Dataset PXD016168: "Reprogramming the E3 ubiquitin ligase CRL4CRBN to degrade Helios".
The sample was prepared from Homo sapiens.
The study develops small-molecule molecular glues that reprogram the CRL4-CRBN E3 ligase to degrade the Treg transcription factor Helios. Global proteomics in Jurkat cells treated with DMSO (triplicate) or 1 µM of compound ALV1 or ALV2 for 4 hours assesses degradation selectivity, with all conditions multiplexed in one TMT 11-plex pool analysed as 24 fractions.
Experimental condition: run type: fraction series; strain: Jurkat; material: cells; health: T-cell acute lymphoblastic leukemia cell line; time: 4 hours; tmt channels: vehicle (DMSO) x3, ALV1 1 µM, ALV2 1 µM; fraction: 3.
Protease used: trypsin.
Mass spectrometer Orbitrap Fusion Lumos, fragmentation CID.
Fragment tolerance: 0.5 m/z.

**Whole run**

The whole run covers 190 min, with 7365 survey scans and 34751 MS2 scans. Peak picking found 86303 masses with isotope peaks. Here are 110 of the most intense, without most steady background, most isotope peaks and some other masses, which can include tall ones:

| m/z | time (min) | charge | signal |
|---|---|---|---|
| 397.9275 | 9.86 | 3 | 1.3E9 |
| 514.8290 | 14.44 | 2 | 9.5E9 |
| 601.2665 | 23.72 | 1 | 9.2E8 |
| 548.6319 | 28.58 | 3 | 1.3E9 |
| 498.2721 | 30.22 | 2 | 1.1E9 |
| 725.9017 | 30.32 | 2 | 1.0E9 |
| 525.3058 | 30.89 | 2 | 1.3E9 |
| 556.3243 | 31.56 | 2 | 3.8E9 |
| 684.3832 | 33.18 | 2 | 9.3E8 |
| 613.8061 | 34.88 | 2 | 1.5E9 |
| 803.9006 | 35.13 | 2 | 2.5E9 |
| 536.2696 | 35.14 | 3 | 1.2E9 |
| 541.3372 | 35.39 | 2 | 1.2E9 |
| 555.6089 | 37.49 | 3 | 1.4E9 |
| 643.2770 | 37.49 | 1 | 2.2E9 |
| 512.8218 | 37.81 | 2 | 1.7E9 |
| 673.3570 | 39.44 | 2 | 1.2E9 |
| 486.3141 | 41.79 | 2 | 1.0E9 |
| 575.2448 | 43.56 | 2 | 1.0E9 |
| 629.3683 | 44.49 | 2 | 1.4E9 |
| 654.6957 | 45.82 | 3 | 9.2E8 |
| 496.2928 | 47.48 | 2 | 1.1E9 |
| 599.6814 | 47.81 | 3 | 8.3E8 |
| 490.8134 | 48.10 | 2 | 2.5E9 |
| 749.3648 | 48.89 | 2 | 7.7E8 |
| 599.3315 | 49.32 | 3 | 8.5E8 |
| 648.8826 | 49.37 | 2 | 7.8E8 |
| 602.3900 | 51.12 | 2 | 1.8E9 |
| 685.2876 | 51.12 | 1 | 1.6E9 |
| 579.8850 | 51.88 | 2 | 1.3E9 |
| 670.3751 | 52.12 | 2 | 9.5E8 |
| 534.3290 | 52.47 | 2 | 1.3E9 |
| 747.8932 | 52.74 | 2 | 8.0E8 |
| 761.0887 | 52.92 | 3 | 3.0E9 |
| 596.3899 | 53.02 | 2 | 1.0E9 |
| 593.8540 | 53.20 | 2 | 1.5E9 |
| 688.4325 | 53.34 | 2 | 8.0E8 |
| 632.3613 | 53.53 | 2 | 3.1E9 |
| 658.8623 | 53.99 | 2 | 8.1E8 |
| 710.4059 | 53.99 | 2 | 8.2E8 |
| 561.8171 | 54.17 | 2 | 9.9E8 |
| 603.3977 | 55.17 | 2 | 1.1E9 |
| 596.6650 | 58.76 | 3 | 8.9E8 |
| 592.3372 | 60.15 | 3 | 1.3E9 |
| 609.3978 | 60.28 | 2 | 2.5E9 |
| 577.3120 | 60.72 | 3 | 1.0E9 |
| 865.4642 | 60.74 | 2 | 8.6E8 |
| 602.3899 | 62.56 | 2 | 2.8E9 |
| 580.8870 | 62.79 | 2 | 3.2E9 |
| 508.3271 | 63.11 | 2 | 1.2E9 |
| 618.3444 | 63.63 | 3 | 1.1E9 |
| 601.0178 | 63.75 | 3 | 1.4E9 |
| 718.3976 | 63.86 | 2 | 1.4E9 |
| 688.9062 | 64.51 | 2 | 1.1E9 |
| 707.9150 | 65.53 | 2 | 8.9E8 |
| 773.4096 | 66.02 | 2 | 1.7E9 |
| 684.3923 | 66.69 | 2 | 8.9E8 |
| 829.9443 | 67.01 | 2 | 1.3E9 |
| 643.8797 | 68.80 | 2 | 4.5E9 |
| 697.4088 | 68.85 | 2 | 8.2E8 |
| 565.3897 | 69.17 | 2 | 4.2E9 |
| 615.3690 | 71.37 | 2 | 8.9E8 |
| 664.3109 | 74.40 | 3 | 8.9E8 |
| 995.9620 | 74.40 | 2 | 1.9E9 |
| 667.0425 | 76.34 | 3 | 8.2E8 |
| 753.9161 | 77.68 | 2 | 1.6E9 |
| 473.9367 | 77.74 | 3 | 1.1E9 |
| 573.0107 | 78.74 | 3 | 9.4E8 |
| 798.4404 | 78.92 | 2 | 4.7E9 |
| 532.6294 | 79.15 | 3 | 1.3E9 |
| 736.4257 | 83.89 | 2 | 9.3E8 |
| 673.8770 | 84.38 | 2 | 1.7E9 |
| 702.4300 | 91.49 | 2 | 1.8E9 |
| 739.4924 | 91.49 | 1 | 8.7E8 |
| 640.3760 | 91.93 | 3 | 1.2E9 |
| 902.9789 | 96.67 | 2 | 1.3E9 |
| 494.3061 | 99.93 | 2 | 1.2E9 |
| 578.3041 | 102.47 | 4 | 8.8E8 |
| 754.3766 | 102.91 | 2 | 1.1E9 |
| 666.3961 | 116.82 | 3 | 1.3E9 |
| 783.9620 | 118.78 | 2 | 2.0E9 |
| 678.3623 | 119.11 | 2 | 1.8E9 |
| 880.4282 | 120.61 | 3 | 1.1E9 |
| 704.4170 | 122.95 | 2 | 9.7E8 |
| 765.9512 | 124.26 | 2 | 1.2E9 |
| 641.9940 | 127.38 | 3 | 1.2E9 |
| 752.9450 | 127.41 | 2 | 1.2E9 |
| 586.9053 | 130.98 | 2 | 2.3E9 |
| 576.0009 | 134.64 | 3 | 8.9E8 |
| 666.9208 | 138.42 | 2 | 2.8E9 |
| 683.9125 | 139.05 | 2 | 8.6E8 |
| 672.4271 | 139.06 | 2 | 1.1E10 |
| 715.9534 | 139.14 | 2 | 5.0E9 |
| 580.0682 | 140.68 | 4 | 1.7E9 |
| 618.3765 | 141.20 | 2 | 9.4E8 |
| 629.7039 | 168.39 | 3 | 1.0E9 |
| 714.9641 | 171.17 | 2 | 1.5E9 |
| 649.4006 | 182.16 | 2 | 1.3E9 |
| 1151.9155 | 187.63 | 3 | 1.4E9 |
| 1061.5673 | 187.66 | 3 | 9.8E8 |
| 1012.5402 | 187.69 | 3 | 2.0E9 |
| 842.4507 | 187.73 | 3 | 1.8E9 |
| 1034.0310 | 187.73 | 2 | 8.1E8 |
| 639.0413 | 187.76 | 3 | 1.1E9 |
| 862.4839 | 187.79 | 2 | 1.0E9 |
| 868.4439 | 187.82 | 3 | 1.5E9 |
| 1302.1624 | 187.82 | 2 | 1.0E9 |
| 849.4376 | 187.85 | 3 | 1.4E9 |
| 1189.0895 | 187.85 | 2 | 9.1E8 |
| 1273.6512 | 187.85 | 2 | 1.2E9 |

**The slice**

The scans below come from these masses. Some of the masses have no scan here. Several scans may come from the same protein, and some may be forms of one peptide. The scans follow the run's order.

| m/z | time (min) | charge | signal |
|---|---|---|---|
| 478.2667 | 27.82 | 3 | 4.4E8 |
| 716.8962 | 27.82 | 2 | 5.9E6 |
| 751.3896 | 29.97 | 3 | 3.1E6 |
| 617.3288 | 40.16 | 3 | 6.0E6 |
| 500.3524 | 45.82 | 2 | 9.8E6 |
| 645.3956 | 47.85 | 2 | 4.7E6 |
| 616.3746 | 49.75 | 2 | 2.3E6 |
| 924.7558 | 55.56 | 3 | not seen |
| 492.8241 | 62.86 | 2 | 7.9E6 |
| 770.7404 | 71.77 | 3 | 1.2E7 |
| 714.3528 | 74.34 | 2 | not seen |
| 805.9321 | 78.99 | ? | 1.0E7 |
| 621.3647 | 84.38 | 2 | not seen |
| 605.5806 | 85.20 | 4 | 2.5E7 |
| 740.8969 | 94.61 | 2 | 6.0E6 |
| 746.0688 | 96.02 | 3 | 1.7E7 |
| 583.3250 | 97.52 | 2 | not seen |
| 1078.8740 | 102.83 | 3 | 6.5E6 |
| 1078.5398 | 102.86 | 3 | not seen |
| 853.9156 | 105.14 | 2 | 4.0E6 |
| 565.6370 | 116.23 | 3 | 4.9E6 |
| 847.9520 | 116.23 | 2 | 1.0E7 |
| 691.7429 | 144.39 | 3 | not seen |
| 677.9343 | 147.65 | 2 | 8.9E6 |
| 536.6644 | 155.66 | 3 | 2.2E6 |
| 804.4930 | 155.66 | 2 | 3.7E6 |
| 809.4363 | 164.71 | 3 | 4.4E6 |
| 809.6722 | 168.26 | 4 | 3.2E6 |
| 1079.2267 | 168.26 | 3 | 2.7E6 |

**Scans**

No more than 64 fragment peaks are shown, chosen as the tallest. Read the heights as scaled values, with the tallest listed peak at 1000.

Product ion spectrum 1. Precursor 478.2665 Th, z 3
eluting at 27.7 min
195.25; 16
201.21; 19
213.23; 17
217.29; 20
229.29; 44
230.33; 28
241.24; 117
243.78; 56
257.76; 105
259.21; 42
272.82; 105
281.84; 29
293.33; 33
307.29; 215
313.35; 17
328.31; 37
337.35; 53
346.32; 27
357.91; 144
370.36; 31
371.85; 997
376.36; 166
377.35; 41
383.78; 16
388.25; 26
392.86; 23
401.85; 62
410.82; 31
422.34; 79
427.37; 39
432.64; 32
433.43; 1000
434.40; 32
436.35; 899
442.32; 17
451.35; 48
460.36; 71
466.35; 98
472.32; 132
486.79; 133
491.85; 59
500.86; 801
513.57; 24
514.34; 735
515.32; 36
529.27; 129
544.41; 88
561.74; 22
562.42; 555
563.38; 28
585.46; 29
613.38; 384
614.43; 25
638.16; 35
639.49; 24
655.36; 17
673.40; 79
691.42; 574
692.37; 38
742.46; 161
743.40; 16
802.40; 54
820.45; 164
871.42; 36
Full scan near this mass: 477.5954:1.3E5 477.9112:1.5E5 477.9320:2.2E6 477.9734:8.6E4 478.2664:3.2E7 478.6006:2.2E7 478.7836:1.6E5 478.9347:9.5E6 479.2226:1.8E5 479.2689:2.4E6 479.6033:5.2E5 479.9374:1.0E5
Proposed peptide: [+229.1629]-FHVEEEGK[+229.1629] [firm, 99%]
Protein: Phosphoglycerate kinase 1 (PGK1, P00558) (or a close relative)
Peak annotations:
376.36 → y1
433.43 → y2
562.42 → y3
691.42 → y4
346.32 → y4++
820.45 → y5
410.82 → y5++
460.36 → y6++
514.34 → b2
257.76 → b2++
613.38 → b3
307.29 → b3++
742.46 → b4
371.85 → b4++
871.42 → b5
436.35 → b5++
500.86 → b6++
544.41 → y3-H2O
673.40 → y4-H2O
585.46 → a3
529.27 → b7++ or y7++
472.32 → precursor-H2O+++
434.40 → y2 iso1
515.32 → b2 iso1
563.38 → y3 iso1
614.43 → b3 iso1
692.37 → y4 iso1
743.40 → b4 iso1

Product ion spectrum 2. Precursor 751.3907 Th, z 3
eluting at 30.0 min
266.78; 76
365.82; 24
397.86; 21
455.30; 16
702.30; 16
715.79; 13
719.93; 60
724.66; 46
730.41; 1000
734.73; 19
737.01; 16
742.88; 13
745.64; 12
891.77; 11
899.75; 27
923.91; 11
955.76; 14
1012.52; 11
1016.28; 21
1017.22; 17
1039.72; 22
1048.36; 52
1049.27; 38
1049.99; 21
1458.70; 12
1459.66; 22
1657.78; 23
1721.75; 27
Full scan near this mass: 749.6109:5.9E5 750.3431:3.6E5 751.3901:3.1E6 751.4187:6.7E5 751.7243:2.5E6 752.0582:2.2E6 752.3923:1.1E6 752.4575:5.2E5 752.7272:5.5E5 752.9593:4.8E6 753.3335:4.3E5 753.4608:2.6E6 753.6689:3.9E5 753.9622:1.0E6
Proposed peptide: [+229.1629]-LQAC[+57.0215]LQGQSGADM[+15.9949]DK[+229.1629]R [good, 90%]
Protein: Bargin (BARGIN, Q6ZT62) (or a close relative)
Peak annotations:
266.78 → y2++
397.86 → y4++
702.30 → b4
1458.70 → b12
1039.72 → b15++

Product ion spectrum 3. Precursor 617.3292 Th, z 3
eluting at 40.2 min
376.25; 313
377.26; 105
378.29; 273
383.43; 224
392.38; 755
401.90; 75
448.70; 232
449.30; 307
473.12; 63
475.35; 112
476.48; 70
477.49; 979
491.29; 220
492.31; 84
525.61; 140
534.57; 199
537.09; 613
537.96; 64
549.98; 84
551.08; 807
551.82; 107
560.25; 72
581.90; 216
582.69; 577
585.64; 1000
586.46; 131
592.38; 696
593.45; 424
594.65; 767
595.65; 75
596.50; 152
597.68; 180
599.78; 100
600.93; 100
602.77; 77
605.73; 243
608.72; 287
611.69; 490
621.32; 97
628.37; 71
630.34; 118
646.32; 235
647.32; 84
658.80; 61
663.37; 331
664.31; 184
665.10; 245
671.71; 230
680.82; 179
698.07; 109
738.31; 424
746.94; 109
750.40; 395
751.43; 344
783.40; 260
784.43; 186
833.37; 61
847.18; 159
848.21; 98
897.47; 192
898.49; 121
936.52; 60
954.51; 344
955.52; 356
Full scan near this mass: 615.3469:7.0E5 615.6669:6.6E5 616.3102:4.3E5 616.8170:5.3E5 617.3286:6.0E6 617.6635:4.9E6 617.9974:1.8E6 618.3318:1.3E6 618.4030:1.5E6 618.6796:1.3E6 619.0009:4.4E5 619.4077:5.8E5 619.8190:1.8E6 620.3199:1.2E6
Proposed peptide: [+229.1629]-EEASHLGFSATDK[+229.1629] [firm, 99%]
Protein: Zinc finger and BTB domain-containing protein 43 (ZBTB43, O43298)
Peak annotations:
376.25 → y1
491.29 → y2
592.38 → y3
663.37 → y4
750.40 → y5
897.47 → y6
954.51 → y7
534.57 → y8++
602.77 → y9++
783.40 → b5
392.38 → b5++
448.70 → b6++
477.49 → b7++
551.08 → b8++
594.65 → b9++
680.82 → b11++
738.31 → b12++
936.52 → y7-H2O
628.37 → b4-H2O
646.32 → b4 or y10++
611.69 → precursor-H2O+++
377.26 → y1 iso1
492.31 → y2 iso1
664.31 → y4 iso1
898.49 → y6 iso1

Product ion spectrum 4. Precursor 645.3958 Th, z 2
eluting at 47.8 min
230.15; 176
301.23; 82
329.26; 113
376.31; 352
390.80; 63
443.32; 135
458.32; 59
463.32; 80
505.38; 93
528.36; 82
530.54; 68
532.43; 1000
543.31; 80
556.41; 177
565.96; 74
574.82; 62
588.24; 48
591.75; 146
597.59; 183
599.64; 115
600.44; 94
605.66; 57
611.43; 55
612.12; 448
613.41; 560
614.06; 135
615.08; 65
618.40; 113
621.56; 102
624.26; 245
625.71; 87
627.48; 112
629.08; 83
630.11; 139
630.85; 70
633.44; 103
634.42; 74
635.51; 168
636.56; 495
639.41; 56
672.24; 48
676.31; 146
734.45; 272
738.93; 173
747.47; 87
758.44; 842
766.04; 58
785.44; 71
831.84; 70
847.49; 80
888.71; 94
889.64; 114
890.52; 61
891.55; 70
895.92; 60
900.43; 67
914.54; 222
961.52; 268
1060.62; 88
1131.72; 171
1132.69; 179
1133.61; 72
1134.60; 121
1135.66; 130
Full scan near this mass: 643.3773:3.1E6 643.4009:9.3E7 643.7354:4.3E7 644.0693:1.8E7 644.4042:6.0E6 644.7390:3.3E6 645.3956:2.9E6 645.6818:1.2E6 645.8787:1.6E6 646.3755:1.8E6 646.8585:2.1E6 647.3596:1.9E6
Proposed peptide: [+229.1629]-VNISDGVK[+229.1629] [good, 95%]
Protein: S1 RNA-binding domain-containing protein 1 (SRBD1, Q8N5C6)
Peak annotations:
376.31 → y1
532.43 → y3
734.45 → y5
847.49 → y6
961.52 → y7
329.26 → b1
443.32 → b2
556.41 → b3
758.44 → b5
914.54 → b7
458.32 → y2-NH3
301.23 → a1
528.36 → a3
636.56 → precursor-H2O++

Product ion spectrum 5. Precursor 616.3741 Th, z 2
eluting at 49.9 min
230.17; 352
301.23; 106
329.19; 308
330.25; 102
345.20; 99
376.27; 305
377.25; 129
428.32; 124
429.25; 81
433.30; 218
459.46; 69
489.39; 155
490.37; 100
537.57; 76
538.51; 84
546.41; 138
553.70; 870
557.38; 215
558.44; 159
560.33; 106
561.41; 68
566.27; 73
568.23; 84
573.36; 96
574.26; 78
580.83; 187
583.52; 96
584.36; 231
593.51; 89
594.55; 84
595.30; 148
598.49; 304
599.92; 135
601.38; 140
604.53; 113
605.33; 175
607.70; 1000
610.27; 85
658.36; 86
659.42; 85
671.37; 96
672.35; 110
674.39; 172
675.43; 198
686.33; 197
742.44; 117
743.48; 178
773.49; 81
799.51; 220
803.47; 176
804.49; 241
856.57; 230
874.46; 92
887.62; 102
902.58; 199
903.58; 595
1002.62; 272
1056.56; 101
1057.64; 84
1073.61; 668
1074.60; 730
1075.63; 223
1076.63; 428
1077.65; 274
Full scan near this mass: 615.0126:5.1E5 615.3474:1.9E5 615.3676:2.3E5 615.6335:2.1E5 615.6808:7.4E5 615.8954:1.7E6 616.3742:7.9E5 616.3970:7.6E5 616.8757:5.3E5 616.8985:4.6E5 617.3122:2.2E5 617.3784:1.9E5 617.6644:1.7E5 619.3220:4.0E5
Proposed peptide: [+229.1629]-DNNLLGK[+229.1629] [good, 85%] or anything else [speculative, 15%]
Peak annotations:
376.27 → y1
433.30 → y2
546.41 → y3
659.42 → y4
773.49 → y5
887.62 → y6
345.20 → b1
573.36 → b3
686.33 → b4
799.51 → b5
856.57 → b6
658.36 → a4
607.70 → precursor-H2O++

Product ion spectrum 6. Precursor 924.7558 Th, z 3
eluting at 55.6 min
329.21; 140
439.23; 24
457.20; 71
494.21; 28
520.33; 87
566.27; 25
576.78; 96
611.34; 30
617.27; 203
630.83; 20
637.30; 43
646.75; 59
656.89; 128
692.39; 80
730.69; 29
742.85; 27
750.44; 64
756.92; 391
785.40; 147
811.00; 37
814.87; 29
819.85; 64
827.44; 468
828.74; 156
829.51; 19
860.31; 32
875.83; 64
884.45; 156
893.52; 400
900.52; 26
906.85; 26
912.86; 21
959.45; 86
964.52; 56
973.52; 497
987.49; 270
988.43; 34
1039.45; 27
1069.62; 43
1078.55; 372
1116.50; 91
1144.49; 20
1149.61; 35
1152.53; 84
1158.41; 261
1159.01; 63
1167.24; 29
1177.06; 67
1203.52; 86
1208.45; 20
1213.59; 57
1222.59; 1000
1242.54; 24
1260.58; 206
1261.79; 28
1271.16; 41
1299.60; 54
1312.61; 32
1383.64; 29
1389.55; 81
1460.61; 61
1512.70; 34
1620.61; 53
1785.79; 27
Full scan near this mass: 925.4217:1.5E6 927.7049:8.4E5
Proposed peptide: [+229.1629]-QHAALC[+57.0215]ELC[+57.0215]AEGSEC[+57.0215]PIC[+57.0215]QPGR [good, 90%] or [+229.1629]-HQAALC[+57.0215]ELC[+57.0215]AEGSEC[+57.0215]PIC[+57.0215]QPGR [speculative, 5%]
Protein: RING finger protein unkempt homolog (UNK, Q9C0B0)
Peak annotations (top candidate):
329.21 → y3
457.20 → y4
617.27 → y5
827.44 → y7
987.49 → y8
494.21 → y8++
1116.50 → y9
1203.52 → y10
1260.58 → y11
1389.55 → y12
1460.61 → y13
1620.61 → y14
811.00 → y14++
566.27 → b3
637.30 → b4
750.44 → b5
1039.45 → b7
520.33 → b7++
1152.53 → b8
576.78 → b8++
1312.61 → b9
656.89 → b9++
1383.64 → b10
692.39 → b10++
1512.70 → b11
756.92 → b11++
785.40 → b12++
828.74 → b13++
1785.79 → b14
893.52 → b14++
973.52 → b15++
1078.55 → b17++
1158.41 → b18++
1222.59 → b19++
1271.16 → b20++
1299.60 → b21++
439.23 → y4-H2O
1242.54 → y11-H2O
819.85 → b13-H2O++
884.45 → b14-H2O++
964.52 → b15-H2O++
1069.62 → b17-H2O++
1149.61 → b18-H2O++
1213.59 → b19-H2O++
988.43 → y8 iso1

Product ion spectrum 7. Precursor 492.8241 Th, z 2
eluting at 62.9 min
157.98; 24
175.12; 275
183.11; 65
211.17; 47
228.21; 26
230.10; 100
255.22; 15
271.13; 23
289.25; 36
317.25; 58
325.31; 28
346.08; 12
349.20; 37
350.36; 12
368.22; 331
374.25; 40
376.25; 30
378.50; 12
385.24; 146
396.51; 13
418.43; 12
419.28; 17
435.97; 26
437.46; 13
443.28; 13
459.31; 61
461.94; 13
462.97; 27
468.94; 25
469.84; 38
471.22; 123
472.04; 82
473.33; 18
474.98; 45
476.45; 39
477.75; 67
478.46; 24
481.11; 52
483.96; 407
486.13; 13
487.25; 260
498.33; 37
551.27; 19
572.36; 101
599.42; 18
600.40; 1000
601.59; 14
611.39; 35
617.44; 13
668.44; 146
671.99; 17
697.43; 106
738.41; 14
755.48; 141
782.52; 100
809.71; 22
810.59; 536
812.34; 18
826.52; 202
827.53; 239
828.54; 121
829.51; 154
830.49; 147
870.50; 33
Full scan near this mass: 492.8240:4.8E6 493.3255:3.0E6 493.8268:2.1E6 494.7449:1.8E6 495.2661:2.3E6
Proposed peptide: [+229.1629]-SGLIPIR [firm, 99%]
Protein: S1 RNA-binding domain-containing protein 1 (SRBD1, Q8N5C6)
Peak annotations:
175.12 → y1
385.24 → y3
498.33 → y4
611.39 → y5
668.44 → y6
317.25 → b1
374.25 → b2
487.25 → b3
600.40 → b4
697.43 → b5
810.59 → b6
271.13 → y2-NH3
368.22 → y3-NH3
289.25 → a1
459.31 → a3
572.36 → a4
782.52 → a6
483.96 → precursor-H2O++
601.59 → b4 iso1

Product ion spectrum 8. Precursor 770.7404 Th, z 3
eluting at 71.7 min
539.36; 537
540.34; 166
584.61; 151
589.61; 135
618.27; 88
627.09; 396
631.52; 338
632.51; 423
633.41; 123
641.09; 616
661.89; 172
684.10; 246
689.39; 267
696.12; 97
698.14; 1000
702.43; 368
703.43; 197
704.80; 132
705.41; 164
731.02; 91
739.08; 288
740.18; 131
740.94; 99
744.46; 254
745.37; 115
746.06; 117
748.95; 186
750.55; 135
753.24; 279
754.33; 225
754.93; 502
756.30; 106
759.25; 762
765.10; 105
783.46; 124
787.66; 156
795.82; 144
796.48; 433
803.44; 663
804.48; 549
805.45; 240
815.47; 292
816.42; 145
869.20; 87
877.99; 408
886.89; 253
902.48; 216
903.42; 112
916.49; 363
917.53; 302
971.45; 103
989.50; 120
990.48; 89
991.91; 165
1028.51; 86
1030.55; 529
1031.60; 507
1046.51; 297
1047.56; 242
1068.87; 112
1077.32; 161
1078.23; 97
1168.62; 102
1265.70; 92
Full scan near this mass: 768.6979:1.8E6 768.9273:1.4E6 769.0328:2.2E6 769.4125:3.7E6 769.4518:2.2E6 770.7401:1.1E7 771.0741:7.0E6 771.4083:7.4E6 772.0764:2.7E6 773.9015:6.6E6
Proposed peptide: [+229.1629]-EANSLASSGPHNLTYPLGPR [firm, 99%]
Protein: BTB/POZ domain-containing protein KCTD20 (KCTD20, Q7Z5Y7)
Peak annotations:
539.36 → y5
702.43 → y6
803.44 → y7
916.49 → y8
1030.55 → y9
584.61 → y10++
704.80 → y13++
744.46 → b5
815.47 → b6
902.48 → b7
989.50 → b8
1046.51 → b9
641.09 → b11++
698.14 → b12++
1068.87 → b19++
1028.51 → b9-H2O
765.10 → precursor-H2O+++
540.34 → y5 iso1
703.43 → y6 iso1
745.37 → b5 iso1
816.42 → b6 iso1
903.42 → b7 iso1
990.48 → b8 iso1
1047.56 → b9 iso1

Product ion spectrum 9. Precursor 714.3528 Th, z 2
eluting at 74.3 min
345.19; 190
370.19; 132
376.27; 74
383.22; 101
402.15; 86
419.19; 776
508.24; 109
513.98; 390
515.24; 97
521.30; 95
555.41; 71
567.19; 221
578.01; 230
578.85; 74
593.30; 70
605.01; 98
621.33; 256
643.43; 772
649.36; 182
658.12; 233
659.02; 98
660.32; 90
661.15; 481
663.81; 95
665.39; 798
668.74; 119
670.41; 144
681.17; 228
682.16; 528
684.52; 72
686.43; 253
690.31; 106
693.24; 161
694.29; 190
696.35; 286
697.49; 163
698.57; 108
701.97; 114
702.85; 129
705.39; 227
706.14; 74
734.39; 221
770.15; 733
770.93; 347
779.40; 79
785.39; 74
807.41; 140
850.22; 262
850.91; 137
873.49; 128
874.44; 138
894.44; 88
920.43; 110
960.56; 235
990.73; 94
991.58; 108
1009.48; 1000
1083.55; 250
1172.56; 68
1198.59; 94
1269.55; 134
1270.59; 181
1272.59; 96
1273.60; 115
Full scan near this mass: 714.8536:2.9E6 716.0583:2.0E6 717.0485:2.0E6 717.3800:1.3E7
Proposed peptide: none found

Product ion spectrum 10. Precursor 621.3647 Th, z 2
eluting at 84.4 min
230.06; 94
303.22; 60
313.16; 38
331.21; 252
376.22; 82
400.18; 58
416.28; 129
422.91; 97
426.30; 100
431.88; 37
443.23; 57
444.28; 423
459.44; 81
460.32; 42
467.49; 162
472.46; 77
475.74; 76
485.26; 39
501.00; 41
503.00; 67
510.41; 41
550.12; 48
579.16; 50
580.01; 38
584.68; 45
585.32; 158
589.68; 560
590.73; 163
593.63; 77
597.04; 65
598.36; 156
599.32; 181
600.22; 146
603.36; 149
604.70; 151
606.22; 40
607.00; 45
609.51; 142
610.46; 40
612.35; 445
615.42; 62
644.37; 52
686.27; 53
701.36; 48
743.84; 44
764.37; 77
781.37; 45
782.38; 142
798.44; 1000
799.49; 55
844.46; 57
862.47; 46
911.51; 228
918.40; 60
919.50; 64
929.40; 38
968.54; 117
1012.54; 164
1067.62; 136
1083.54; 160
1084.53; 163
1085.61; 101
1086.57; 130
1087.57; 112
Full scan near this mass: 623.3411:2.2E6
Proposed peptide: [+229.1629]-TLPGPSWVR [firm, 99%]
Protein: Alpha-ketoglutarate-dependent dioxygenase alkB homolog 7, mitochondrial (ALKBH7, Q9BT30)
Peak annotations:
644.37 → y5
701.36 → y6
798.44 → y7
911.51 → y8
331.21 → b1
444.28 → b2
598.36 → b4
782.38 → b6
968.54 → b7
1067.62 → b8
443.23 → y3-NH3
781.37 → y7-NH3
426.30 → b2-H2O
764.37 → b6-H2O
303.22 → a1
416.28 → a2
612.35 → precursor-H2O++
799.49 → y7 iso1

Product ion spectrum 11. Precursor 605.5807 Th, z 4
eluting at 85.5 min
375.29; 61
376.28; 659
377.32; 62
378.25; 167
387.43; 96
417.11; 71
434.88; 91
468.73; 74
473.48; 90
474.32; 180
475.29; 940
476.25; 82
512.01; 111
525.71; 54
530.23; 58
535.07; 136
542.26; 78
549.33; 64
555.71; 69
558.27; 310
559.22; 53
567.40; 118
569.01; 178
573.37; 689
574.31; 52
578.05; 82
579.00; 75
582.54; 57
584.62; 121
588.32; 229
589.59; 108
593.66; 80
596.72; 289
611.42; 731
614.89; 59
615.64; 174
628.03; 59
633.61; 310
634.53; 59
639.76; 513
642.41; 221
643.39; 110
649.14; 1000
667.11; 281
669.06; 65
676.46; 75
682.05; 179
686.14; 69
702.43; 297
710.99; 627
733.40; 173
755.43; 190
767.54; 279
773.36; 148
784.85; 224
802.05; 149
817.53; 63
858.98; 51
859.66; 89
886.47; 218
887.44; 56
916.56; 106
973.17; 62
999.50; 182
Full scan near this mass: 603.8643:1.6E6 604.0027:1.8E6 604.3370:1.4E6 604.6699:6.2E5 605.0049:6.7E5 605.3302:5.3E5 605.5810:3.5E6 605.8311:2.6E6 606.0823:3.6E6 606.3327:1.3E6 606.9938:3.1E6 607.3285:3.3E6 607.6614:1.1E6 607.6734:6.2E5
Proposed peptide: [+229.1629]-NVDQSLIHEAEHDNLVK[+229.1629] [firm, 99%]
Protein: Probable ATP-dependent RNA helicase DDX60 (DDX60, Q8IY21)
Peak annotations:
376.28 → y1
475.29 → y2
588.32 → y3
702.43 → y4
817.53 → y5
542.26 → y7++
578.05 → y8++
642.41 → y9++
710.99 → y10++
767.54 → y11++
558.27 → b3
773.36 → b5
886.47 → b6
999.50 → b7
633.61 → b9++
669.06 → b10++
733.40 → b11++
802.05 → b12++
859.66 → b13++
573.37 → b13+++
916.56 → b14++
611.42 → b14+++
973.17 → b15++
649.14 → b15+++
755.43 → b5-H2O
530.23 → a3
569.01 → b8++ or y8-H2O++
377.32 → y1 iso1
476.25 → y2 iso1
559.22 → b3 iso1
887.44 → b6 iso1

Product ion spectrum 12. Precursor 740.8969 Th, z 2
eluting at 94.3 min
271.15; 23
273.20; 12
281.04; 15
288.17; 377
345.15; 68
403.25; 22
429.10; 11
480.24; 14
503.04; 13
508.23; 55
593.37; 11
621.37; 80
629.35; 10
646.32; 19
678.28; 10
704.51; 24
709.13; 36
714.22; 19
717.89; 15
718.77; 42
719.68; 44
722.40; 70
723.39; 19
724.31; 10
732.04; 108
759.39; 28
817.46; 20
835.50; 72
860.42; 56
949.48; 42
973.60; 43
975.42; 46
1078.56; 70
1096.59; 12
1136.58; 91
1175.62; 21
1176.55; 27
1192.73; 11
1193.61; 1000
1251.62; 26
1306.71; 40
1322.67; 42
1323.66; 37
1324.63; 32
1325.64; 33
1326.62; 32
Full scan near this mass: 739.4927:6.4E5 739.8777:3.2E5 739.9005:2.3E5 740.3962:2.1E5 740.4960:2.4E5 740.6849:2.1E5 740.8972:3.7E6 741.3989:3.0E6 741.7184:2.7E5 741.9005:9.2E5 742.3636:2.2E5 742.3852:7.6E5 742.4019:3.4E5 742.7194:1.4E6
Proposed peptide: [+229.1629]-DYLTLNEDLR [firm, 99%]
Protein: HLA class I histocompatibility antigen, alpha chain E (HLA-E, P13747)
Peak annotations:
288.17 → y2
403.25 → y3
759.39 → y6
860.42 → y7
973.60 → y8
1136.58 → y9
345.15 → b1
508.23 → b2
621.37 → b3
722.40 → b4
835.50 → b5
949.48 → b6
1078.56 → b7
1193.61 → b8
1306.71 → b9
271.15 → y2-NH3
704.51 → b4-H2O
817.46 → b5-H2O
1175.62 → b8-H2O
1176.55 → b8-NH3
480.24 → a2
593.37 → a3
732.04 → precursor-H2O++
723.39 → b4 iso1

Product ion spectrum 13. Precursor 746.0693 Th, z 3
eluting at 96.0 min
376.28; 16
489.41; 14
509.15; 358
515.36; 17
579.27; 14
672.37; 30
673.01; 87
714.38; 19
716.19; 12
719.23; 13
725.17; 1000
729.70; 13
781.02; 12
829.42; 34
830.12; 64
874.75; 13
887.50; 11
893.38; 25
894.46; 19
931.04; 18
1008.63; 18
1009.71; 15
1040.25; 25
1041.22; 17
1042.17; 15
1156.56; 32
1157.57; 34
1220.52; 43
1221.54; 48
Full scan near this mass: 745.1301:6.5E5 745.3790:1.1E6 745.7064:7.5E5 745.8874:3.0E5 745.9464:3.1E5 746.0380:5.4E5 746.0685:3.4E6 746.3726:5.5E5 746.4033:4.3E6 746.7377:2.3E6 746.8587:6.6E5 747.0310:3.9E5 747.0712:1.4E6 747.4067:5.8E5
Proposed peptide: [+229.1629]-M[+15.9949]SDAAGDIVDIREEIK[+229.1629] [good, 90%]
Protein: Unconventional prefoldin RPB5 interactor 1 (URI1, O94763)
Peak annotations:
376.28 → y1
489.41 → y2
509.15 → y6++
672.37 → y9++
829.42 → y13++
579.27 → b3
893.38 → b7
1220.52 → b10

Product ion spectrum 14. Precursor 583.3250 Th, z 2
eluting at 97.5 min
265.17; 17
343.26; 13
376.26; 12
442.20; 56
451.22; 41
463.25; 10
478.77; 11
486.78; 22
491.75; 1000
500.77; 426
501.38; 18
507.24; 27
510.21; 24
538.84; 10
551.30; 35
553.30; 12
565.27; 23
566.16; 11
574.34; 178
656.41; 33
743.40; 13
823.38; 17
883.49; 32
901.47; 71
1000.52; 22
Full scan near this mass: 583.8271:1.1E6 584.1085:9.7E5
Proposed peptide: [+229.1629]-IGQGASGTVF [firm, 99%]
Protein: Serine/threonine-protein kinase PAK 2 (PAK2, Q13177)
Peak annotations:
265.17 → y2
343.26 → b1
656.41 → b5
743.40 → b6
901.47 → b8
1000.52 → b9
883.49 → b8-H2O
574.34 → precursor-H2O++

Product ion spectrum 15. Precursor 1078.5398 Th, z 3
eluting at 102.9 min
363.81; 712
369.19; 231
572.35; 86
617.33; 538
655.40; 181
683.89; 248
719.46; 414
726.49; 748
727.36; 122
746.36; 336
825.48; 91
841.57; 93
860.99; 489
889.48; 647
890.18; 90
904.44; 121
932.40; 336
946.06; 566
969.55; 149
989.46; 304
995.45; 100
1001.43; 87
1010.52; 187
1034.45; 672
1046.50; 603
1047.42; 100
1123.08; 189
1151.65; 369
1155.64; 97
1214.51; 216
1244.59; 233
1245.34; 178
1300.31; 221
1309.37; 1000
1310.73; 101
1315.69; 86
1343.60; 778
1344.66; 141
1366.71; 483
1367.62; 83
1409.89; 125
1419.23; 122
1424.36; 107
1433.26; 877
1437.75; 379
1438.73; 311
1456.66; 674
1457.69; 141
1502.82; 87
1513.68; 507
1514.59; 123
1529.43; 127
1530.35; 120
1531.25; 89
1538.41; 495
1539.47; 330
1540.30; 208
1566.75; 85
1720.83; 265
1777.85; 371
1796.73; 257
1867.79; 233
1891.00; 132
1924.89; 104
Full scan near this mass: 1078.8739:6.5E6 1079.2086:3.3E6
Proposed peptide: [+229.1629]-QGSDEWGGPAELGPGEAGPGWQDK[+229.1629]PPR [good, 95%]
Protein: Protein Smaug homolog 2 (SAMD4B, Q5PRF9)
Peak annotations:
369.19 → y3
726.49 → y4
363.81 → y4++
841.57 → y5
969.55 → y6
1155.64 → y7
655.40 → y9++
1366.71 → y10
683.89 → y10++
1437.75 → y11
719.46 → y11++
1566.75 → y12
1720.83 → y14
860.99 → y14++
1777.85 → y15
889.48 → y15++
1891.00 → y16
946.06 → y16++
1010.52 → y17++
1123.08 → y20++
1151.65 → y21++
1244.59 → y22++
1309.37 → y23++
617.33 → b4
746.36 → b5
932.40 → b6
989.46 → b7
572.35 → b9++
1214.51 → b10
1343.60 → b11
1456.66 → b12
1513.68 → b13
1796.73 → b16
1867.79 → b17
1924.89 → b18
1433.26 → b24++
1300.31 → y23-H2O++
825.48 → b15-H2O++
1424.36 → b24-H2O++
904.44 → a6
1046.50 → b8 or y18++
727.36 → y4 iso1
1344.66 → b11 iso1
1367.62 → y10 iso1
1457.69 → b12 iso1
1514.59 → b13 iso1

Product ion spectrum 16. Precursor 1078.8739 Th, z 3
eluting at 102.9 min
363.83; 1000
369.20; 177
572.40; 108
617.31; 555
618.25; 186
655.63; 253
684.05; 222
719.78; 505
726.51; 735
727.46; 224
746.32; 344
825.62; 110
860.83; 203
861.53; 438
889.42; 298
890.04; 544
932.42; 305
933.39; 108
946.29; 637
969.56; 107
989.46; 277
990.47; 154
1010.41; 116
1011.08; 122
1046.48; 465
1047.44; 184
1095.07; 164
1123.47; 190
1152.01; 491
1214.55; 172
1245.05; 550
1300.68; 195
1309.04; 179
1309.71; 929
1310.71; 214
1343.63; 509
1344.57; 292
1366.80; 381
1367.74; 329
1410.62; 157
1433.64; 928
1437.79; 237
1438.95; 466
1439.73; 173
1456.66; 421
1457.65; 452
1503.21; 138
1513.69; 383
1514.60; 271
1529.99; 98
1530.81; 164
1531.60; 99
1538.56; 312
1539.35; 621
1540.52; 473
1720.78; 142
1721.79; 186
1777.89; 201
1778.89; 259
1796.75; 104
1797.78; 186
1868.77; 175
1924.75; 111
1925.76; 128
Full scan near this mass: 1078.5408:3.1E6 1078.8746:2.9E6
Proposed peptide: [+229.1629]-QGSDEWGGPAELGPGEAGPGWQDK[+229.1629]PPR at M+1 [good, 90%] or [+229.1629]-QGSDEWGGPAELGPGEAGPGWQ[+0.9840]DK[+229.1629]PPR [speculative, 10%]
Protein: Protein Smaug homolog 2 (SAMD4B, Q5PRF9)
Peak annotations (top candidate):
369.20 → y3
726.51 → y4
363.83 → y4++
969.56 → y6
1309.71 → y9
655.63 → y9++
684.05 → y10++
1437.79 → y11
1720.78 → y14
860.83 → y14++
1777.89 → y15
889.42 → y15++
946.29 → y16++
1010.41 → y17++
1123.47 → y20++
1152.01 → y21++
1245.05 → y22++
1309.04 → y23++
1410.62 → y25++
1438.95 → y26++
617.31 → b4
746.32 → b5
932.42 → b6
989.46 → b7
1046.48 → b8
572.40 → b9++
1214.55 → b10
1343.63 → b11
1456.66 → b12
1513.69 → b13
1796.75 → b16
1924.75 → b18
1433.64 → b24++
825.62 → b15-H2O++
1778.89 → b16-H2O
1366.80 → y10 or y24++
618.25 → b4 iso1
727.46 → y4 iso1
933.39 → b6 iso1
990.47 → b7 iso1
1047.44 → b8 iso1
1310.71 → y9 iso1
1344.57 → b11 iso1
1457.65 → b12 iso1
1514.60 → b13 iso1
1721.79 → y14 iso1
1925.76 → b18 iso1

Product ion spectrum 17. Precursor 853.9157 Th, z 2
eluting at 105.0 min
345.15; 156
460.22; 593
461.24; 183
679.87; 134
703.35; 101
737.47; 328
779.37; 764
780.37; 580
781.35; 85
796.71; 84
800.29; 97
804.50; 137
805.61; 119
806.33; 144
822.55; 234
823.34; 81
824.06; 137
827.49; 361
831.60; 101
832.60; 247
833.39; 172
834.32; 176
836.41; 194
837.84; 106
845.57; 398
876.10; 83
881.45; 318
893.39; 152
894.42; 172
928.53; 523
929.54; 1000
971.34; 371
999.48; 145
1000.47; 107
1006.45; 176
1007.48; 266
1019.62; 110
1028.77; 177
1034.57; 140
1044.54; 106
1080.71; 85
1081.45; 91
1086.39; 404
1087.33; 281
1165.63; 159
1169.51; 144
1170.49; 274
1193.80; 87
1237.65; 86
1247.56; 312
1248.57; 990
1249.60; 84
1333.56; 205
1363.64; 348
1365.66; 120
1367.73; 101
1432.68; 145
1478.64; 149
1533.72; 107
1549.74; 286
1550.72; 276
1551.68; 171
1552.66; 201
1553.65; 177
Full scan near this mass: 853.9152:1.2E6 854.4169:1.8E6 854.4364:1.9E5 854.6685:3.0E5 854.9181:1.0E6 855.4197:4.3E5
Proposed peptide: [+229.1629]-DDGFDNLYYVTR [firm, 99%]
Protein: CST complex subunit STN1 (STN1, Q9H668)
Peak annotations:
928.53 → y7
1247.56 → y10
345.15 → b1
460.22 → b2
779.37 → b5
893.39 → b6
1006.45 → b7
1169.51 → b8
461.24 → b2 iso1

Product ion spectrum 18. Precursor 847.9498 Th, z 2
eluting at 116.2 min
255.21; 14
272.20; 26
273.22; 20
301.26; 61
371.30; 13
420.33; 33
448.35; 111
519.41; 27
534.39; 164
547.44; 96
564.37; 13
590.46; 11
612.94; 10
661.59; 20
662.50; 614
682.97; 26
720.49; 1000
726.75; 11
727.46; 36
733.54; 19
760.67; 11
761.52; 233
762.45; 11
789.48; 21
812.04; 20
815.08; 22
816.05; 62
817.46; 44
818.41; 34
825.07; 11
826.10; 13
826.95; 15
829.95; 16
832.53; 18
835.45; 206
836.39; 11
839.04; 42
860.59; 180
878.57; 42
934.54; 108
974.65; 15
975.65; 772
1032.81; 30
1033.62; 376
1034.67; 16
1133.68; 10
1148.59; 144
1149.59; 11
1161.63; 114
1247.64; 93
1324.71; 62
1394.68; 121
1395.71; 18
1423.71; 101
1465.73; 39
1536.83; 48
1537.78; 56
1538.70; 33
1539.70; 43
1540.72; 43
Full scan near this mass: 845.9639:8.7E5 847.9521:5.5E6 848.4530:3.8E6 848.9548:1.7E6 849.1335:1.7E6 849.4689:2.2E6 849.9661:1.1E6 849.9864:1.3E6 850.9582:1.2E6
Proposed peptide: [+229.1629]-AFVDVVN[+0.9840]GEYVPR [firm, 99%]
Protein: Unconventional prefoldin RPB5 interactor 1 (URI1, O94763)
Peak annotations:
272.20 → y2
371.30 → y3
534.39 → y4
720.49 → y6
835.45 → y7
934.54 → y8
1033.62 → y9
1148.59 → y10
1247.64 → y11
1394.68 → y12
301.26 → b1
448.35 → b2
547.44 → b3
662.50 → b4
761.52 → b5
860.59 → b6
975.65 → b7
1032.81 → b8
1161.63 → b9
1324.71 → b10
1423.71 → b11
817.46 → y7-H2O
420.33 → a2
519.41 → a3
839.04 → precursor-H2O++
762.45 → b5 iso1
836.39 → y7 iso1
1034.67 → y9 iso1
1149.59 → y10 iso1
1395.71 → y12 iso1

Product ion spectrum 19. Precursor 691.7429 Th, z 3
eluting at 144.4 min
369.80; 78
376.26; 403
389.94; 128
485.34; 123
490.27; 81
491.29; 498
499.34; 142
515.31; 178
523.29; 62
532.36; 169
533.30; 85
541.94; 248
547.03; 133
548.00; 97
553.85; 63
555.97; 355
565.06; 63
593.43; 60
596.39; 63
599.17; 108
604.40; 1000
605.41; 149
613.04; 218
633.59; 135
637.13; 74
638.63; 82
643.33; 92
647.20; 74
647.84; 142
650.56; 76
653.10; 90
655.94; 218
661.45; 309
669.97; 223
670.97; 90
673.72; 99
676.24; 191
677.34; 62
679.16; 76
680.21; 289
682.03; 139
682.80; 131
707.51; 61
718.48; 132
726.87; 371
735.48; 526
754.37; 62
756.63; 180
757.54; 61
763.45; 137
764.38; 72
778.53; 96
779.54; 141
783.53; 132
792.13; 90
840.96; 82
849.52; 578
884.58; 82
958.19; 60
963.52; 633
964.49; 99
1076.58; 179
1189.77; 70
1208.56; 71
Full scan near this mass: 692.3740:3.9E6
Proposed peptide: VADK[+229.1629]IQLINNMLDK[+229.1629] [firm, 99%]
Protein: Phosphoglycerate kinase 1 (PGK1, P00558)
Peak annotations:
376.26 → y1
491.29 → y2
604.40 → y3
735.48 → y4
849.52 → y5
963.52 → y6
1076.58 → y7
1189.77 → y8
643.33 → b4
756.63 → b5
884.58 → b6
499.34 → b7++
555.97 → b8++
613.04 → b9++
669.97 → b10++
792.13 → b12++
650.56 → y9-H2O++
547.03 → b8-H2O++
605.41 → y3 iso1
757.54 → b5 iso1
964.49 → y6 iso1

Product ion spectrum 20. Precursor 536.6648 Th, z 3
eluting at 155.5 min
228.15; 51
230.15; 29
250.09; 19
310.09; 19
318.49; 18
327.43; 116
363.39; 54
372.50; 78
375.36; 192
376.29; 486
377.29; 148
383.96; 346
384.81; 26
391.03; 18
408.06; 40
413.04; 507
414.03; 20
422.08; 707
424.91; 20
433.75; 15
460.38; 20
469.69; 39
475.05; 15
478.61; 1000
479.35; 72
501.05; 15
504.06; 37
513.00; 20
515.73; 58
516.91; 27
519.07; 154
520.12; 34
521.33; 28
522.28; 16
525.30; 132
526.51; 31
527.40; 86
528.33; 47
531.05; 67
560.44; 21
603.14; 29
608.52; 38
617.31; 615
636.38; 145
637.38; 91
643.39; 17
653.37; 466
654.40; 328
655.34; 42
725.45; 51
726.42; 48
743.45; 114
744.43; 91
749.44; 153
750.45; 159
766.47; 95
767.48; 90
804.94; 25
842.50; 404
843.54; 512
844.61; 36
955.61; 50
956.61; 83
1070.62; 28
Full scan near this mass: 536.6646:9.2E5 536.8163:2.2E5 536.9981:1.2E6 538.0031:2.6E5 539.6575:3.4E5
Proposed peptide: [+229.1629]-AIIDTVINYK[+229.1629] [firm, 99%]
Protein: SWI/SNF-related matrix-associated actin-dependent regulator of chromatin subfamily A member 2 (SMARCA2, P51531)
Peak annotations:
376.29 → y1
653.37 → y3
327.43 → y3++
766.47 → y4
383.96 → y4++
527.40 → b3
743.45 → b5
842.50 → b6
422.08 → b6++
955.61 → b7
478.61 → b7++
617.31 → b9++
636.38 → y3-NH3
749.44 → y4-NH3
725.45 → b5-H2O
363.39 → b5-H2O++
413.04 → b6-H2O++
377.29 → y1 iso1

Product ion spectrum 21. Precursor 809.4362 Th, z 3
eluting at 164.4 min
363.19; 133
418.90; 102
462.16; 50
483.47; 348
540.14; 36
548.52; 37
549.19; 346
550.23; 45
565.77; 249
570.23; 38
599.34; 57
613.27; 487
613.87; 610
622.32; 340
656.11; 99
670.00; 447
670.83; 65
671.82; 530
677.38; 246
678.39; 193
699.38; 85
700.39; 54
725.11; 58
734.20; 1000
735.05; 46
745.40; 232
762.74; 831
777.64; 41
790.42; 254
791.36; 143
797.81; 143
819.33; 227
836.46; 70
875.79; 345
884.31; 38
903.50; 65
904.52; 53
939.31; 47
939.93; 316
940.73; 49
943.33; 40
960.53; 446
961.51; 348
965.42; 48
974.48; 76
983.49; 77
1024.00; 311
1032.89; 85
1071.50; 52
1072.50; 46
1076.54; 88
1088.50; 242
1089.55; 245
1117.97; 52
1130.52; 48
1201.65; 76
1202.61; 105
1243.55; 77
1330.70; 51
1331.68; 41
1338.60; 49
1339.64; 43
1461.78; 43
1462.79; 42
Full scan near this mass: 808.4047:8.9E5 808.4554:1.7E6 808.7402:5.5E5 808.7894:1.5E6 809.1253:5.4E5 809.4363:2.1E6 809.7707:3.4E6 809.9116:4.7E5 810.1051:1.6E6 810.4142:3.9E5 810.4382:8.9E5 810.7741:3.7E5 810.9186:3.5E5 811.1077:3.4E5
Proposed peptide: [+229.1629]-QVLEHEMEIQGLLQSVSTR [firm, 99%]
Protein: Myomegalin (PDE4DIP, Q5VU43)
Peak annotations:
363.19 → y3
462.16 → y4
549.19 → y5
677.38 → y6
790.42 → y7
903.50 → y8
960.53 → y9
1088.50 → y10
1201.65 → y11
1330.70 → y12
1461.78 → y13
570.23 → b3
699.38 → b4
836.46 → b5
418.90 → b5++
965.42 → b6
483.47 → b6++
613.27 → b8++
1338.60 → b9
670.00 → b9++
734.20 → b10++
762.74 → b11++
875.79 → b13++
939.93 → b14++
1032.89 → b16++
1076.54 → b17++
819.33 → b12++ or b5-NH3
1024.00 → b16-H2O++ or b16-NH3++
550.23 → y5 iso1
791.36 → y7 iso1
961.51 → y9 iso1
1331.68 → y12 iso1
1339.64 → b9 iso1
1462.79 → y13 iso1

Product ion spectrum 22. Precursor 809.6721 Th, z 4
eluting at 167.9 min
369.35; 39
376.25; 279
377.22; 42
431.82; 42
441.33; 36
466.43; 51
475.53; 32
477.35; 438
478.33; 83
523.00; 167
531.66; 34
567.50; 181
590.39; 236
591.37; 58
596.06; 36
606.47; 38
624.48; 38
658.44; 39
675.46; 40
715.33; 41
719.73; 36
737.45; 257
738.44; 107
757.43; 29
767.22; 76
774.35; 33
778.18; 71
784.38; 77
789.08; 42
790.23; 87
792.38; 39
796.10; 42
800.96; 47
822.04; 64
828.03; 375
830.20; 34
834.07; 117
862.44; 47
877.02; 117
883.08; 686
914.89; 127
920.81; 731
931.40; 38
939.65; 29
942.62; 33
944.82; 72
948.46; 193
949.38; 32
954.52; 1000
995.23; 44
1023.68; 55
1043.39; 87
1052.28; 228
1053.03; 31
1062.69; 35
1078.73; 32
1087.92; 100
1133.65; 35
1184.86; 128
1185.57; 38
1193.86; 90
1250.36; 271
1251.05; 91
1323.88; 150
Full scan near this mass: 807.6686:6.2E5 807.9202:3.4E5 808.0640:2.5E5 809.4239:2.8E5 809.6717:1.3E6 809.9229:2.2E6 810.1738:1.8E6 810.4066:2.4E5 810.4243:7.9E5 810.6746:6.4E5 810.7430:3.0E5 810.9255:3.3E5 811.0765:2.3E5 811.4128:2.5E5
Proposed peptide: [+229.1629]-GNSGLGFSIAGGTDNPHIGDDSSIFITK[+229.1629] [firm, 99%]
Protein: Disks large homolog 1 (DLG1, Q12959)
Peak annotations:
376.25 → y1
477.35 → y2
590.39 → y3
737.45 → y4
369.35 → y4++
995.23 → y16++
1023.68 → y17++
1052.28 → y18++
1087.92 → y19++
658.44 → b5
715.33 → b6
862.44 → b7
1062.69 → b9
1133.65 → b10
567.50 → b10++
1193.86 → b23++
1250.36 → b24++
1323.88 → b25++
931.40 → b8-H2O
377.22 → y1 iso1
478.33 → y2 iso1
591.37 → y3 iso1
738.44 → y4 iso1

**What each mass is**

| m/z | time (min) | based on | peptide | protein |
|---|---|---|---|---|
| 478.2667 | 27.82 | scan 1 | [+229.1629]-FHVEEEGK[+229.1629] | PGK1 (or a close relative) |
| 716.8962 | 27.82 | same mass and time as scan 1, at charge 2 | [+229.1629]-FHVEEEGK[+229.1629] | PGK1 (or a close relative) |
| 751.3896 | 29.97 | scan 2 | [+229.1629]-LQAC[+57.0215]LQGQSGADM[+15.9949]DK[+229.1629]R | BARGIN (or a close relative) |
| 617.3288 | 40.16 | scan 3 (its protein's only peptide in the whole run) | [+229.1629]-EEASHLGFSATDK[+229.1629] | ZBTB43 (rests on one peptide) |
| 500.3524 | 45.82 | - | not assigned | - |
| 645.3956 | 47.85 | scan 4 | [+229.1629]-VNISDGVK[+229.1629] | SRBD1 |
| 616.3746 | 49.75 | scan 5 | [+229.1629]-DNNLLGK[+229.1629] | - |
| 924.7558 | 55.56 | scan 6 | [+229.1629]-QHAALC[+57.0215]ELC[+57.0215]AEGSEC[+57.0215]PIC[+57.0215]QPGR | UNK |
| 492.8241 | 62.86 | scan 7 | [+229.1629]-SGLIPIR | SRBD1 |
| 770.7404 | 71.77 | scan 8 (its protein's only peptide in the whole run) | [+229.1629]-EANSLASSGPHNLTYPLGPR | KCTD20 (rests on one peptide) |
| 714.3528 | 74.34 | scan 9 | not assigned | - |
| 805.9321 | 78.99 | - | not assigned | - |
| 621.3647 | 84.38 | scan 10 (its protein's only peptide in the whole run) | [+229.1629]-TLPGPSWVR | ALKBH7 (rests on one peptide) |
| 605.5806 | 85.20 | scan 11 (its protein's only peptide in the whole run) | [+229.1629]-NVDQSLIHEAEHDNLVK[+229.1629] | DDX60 (rests on one peptide) |
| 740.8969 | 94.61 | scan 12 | [+229.1629]-DYLTLNEDLR | HLA-E |
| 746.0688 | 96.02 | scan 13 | [+229.1629]-M[+15.9949]SDAAGDIVDIREEIK[+229.1629] | URI1 |
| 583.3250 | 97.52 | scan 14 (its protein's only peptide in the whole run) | [+229.1629]-IGQGASGTVF | PAK2 (rests on one peptide) |
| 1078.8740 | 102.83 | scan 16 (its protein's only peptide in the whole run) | [+229.1629]-QGSDEWGGPAELGPGEAGPGWQDK[+229.1629]PPR at M+1 | SAMD4B (rests on one peptide) |
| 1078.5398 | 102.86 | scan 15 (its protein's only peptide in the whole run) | [+229.1629]-QGSDEWGGPAELGPGEAGPGWQDK[+229.1629]PPR | SAMD4B (rests on one peptide) |
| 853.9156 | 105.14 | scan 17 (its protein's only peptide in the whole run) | [+229.1629]-DDGFDNLYYVTR | STN1 (rests on one peptide) |
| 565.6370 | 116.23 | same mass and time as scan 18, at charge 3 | [+229.1629]-AFVDVVN[+0.9840]GEYVPR | URI1 |
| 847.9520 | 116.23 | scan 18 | [+229.1629]-AFVDVVN[+0.9840]GEYVPR | URI1 |
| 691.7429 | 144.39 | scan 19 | VADK[+229.1629]IQLINNMLDK[+229.1629] | PGK1 |
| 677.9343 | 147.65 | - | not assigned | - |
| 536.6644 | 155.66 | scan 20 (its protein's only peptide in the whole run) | [+229.1629]-AIIDTVINYK[+229.1629] | SMARCA2 (rests on one peptide) |
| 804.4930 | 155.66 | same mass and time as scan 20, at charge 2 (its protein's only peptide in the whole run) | [+229.1629]-AIIDTVINYK[+229.1629] | SMARCA2 (rests on one peptide) |
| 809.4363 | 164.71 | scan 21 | [+229.1629]-QVLEHEMEIQGLLQSVSTR | PDE4DIP |
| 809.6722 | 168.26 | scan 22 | [+229.1629]-GNSGLGFSIAGGTDNPHIGDDSSIFITK[+229.1629] | DLG1 |
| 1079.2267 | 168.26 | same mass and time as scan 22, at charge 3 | [+229.1629]-GNSGLGFSIAGGTDNPHIGDDSSIFITK[+229.1629] | DLG1 |

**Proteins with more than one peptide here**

- Scans 1 and 19: 2 peptides of Phosphoglycerate kinase 1 (PGK1, P00558). These scans cover residues 124-131 and 217-230 of its 417 residues. 1 of the peptides could also come from a close relative.
- Scans 4 and 7: 2 peptides of S1 RNA-binding domain-containing protein 1 (SRBD1, Q8N5C6). These scans cover residues 452-459 and 943-949 of its 995 residues.
- Scans 13 and 18: 2 peptides of Unconventional prefoldin RPB5 interactor 1 (URI1, O94763). These scans cover residues 151-166 and 394-406 of its 535 residues.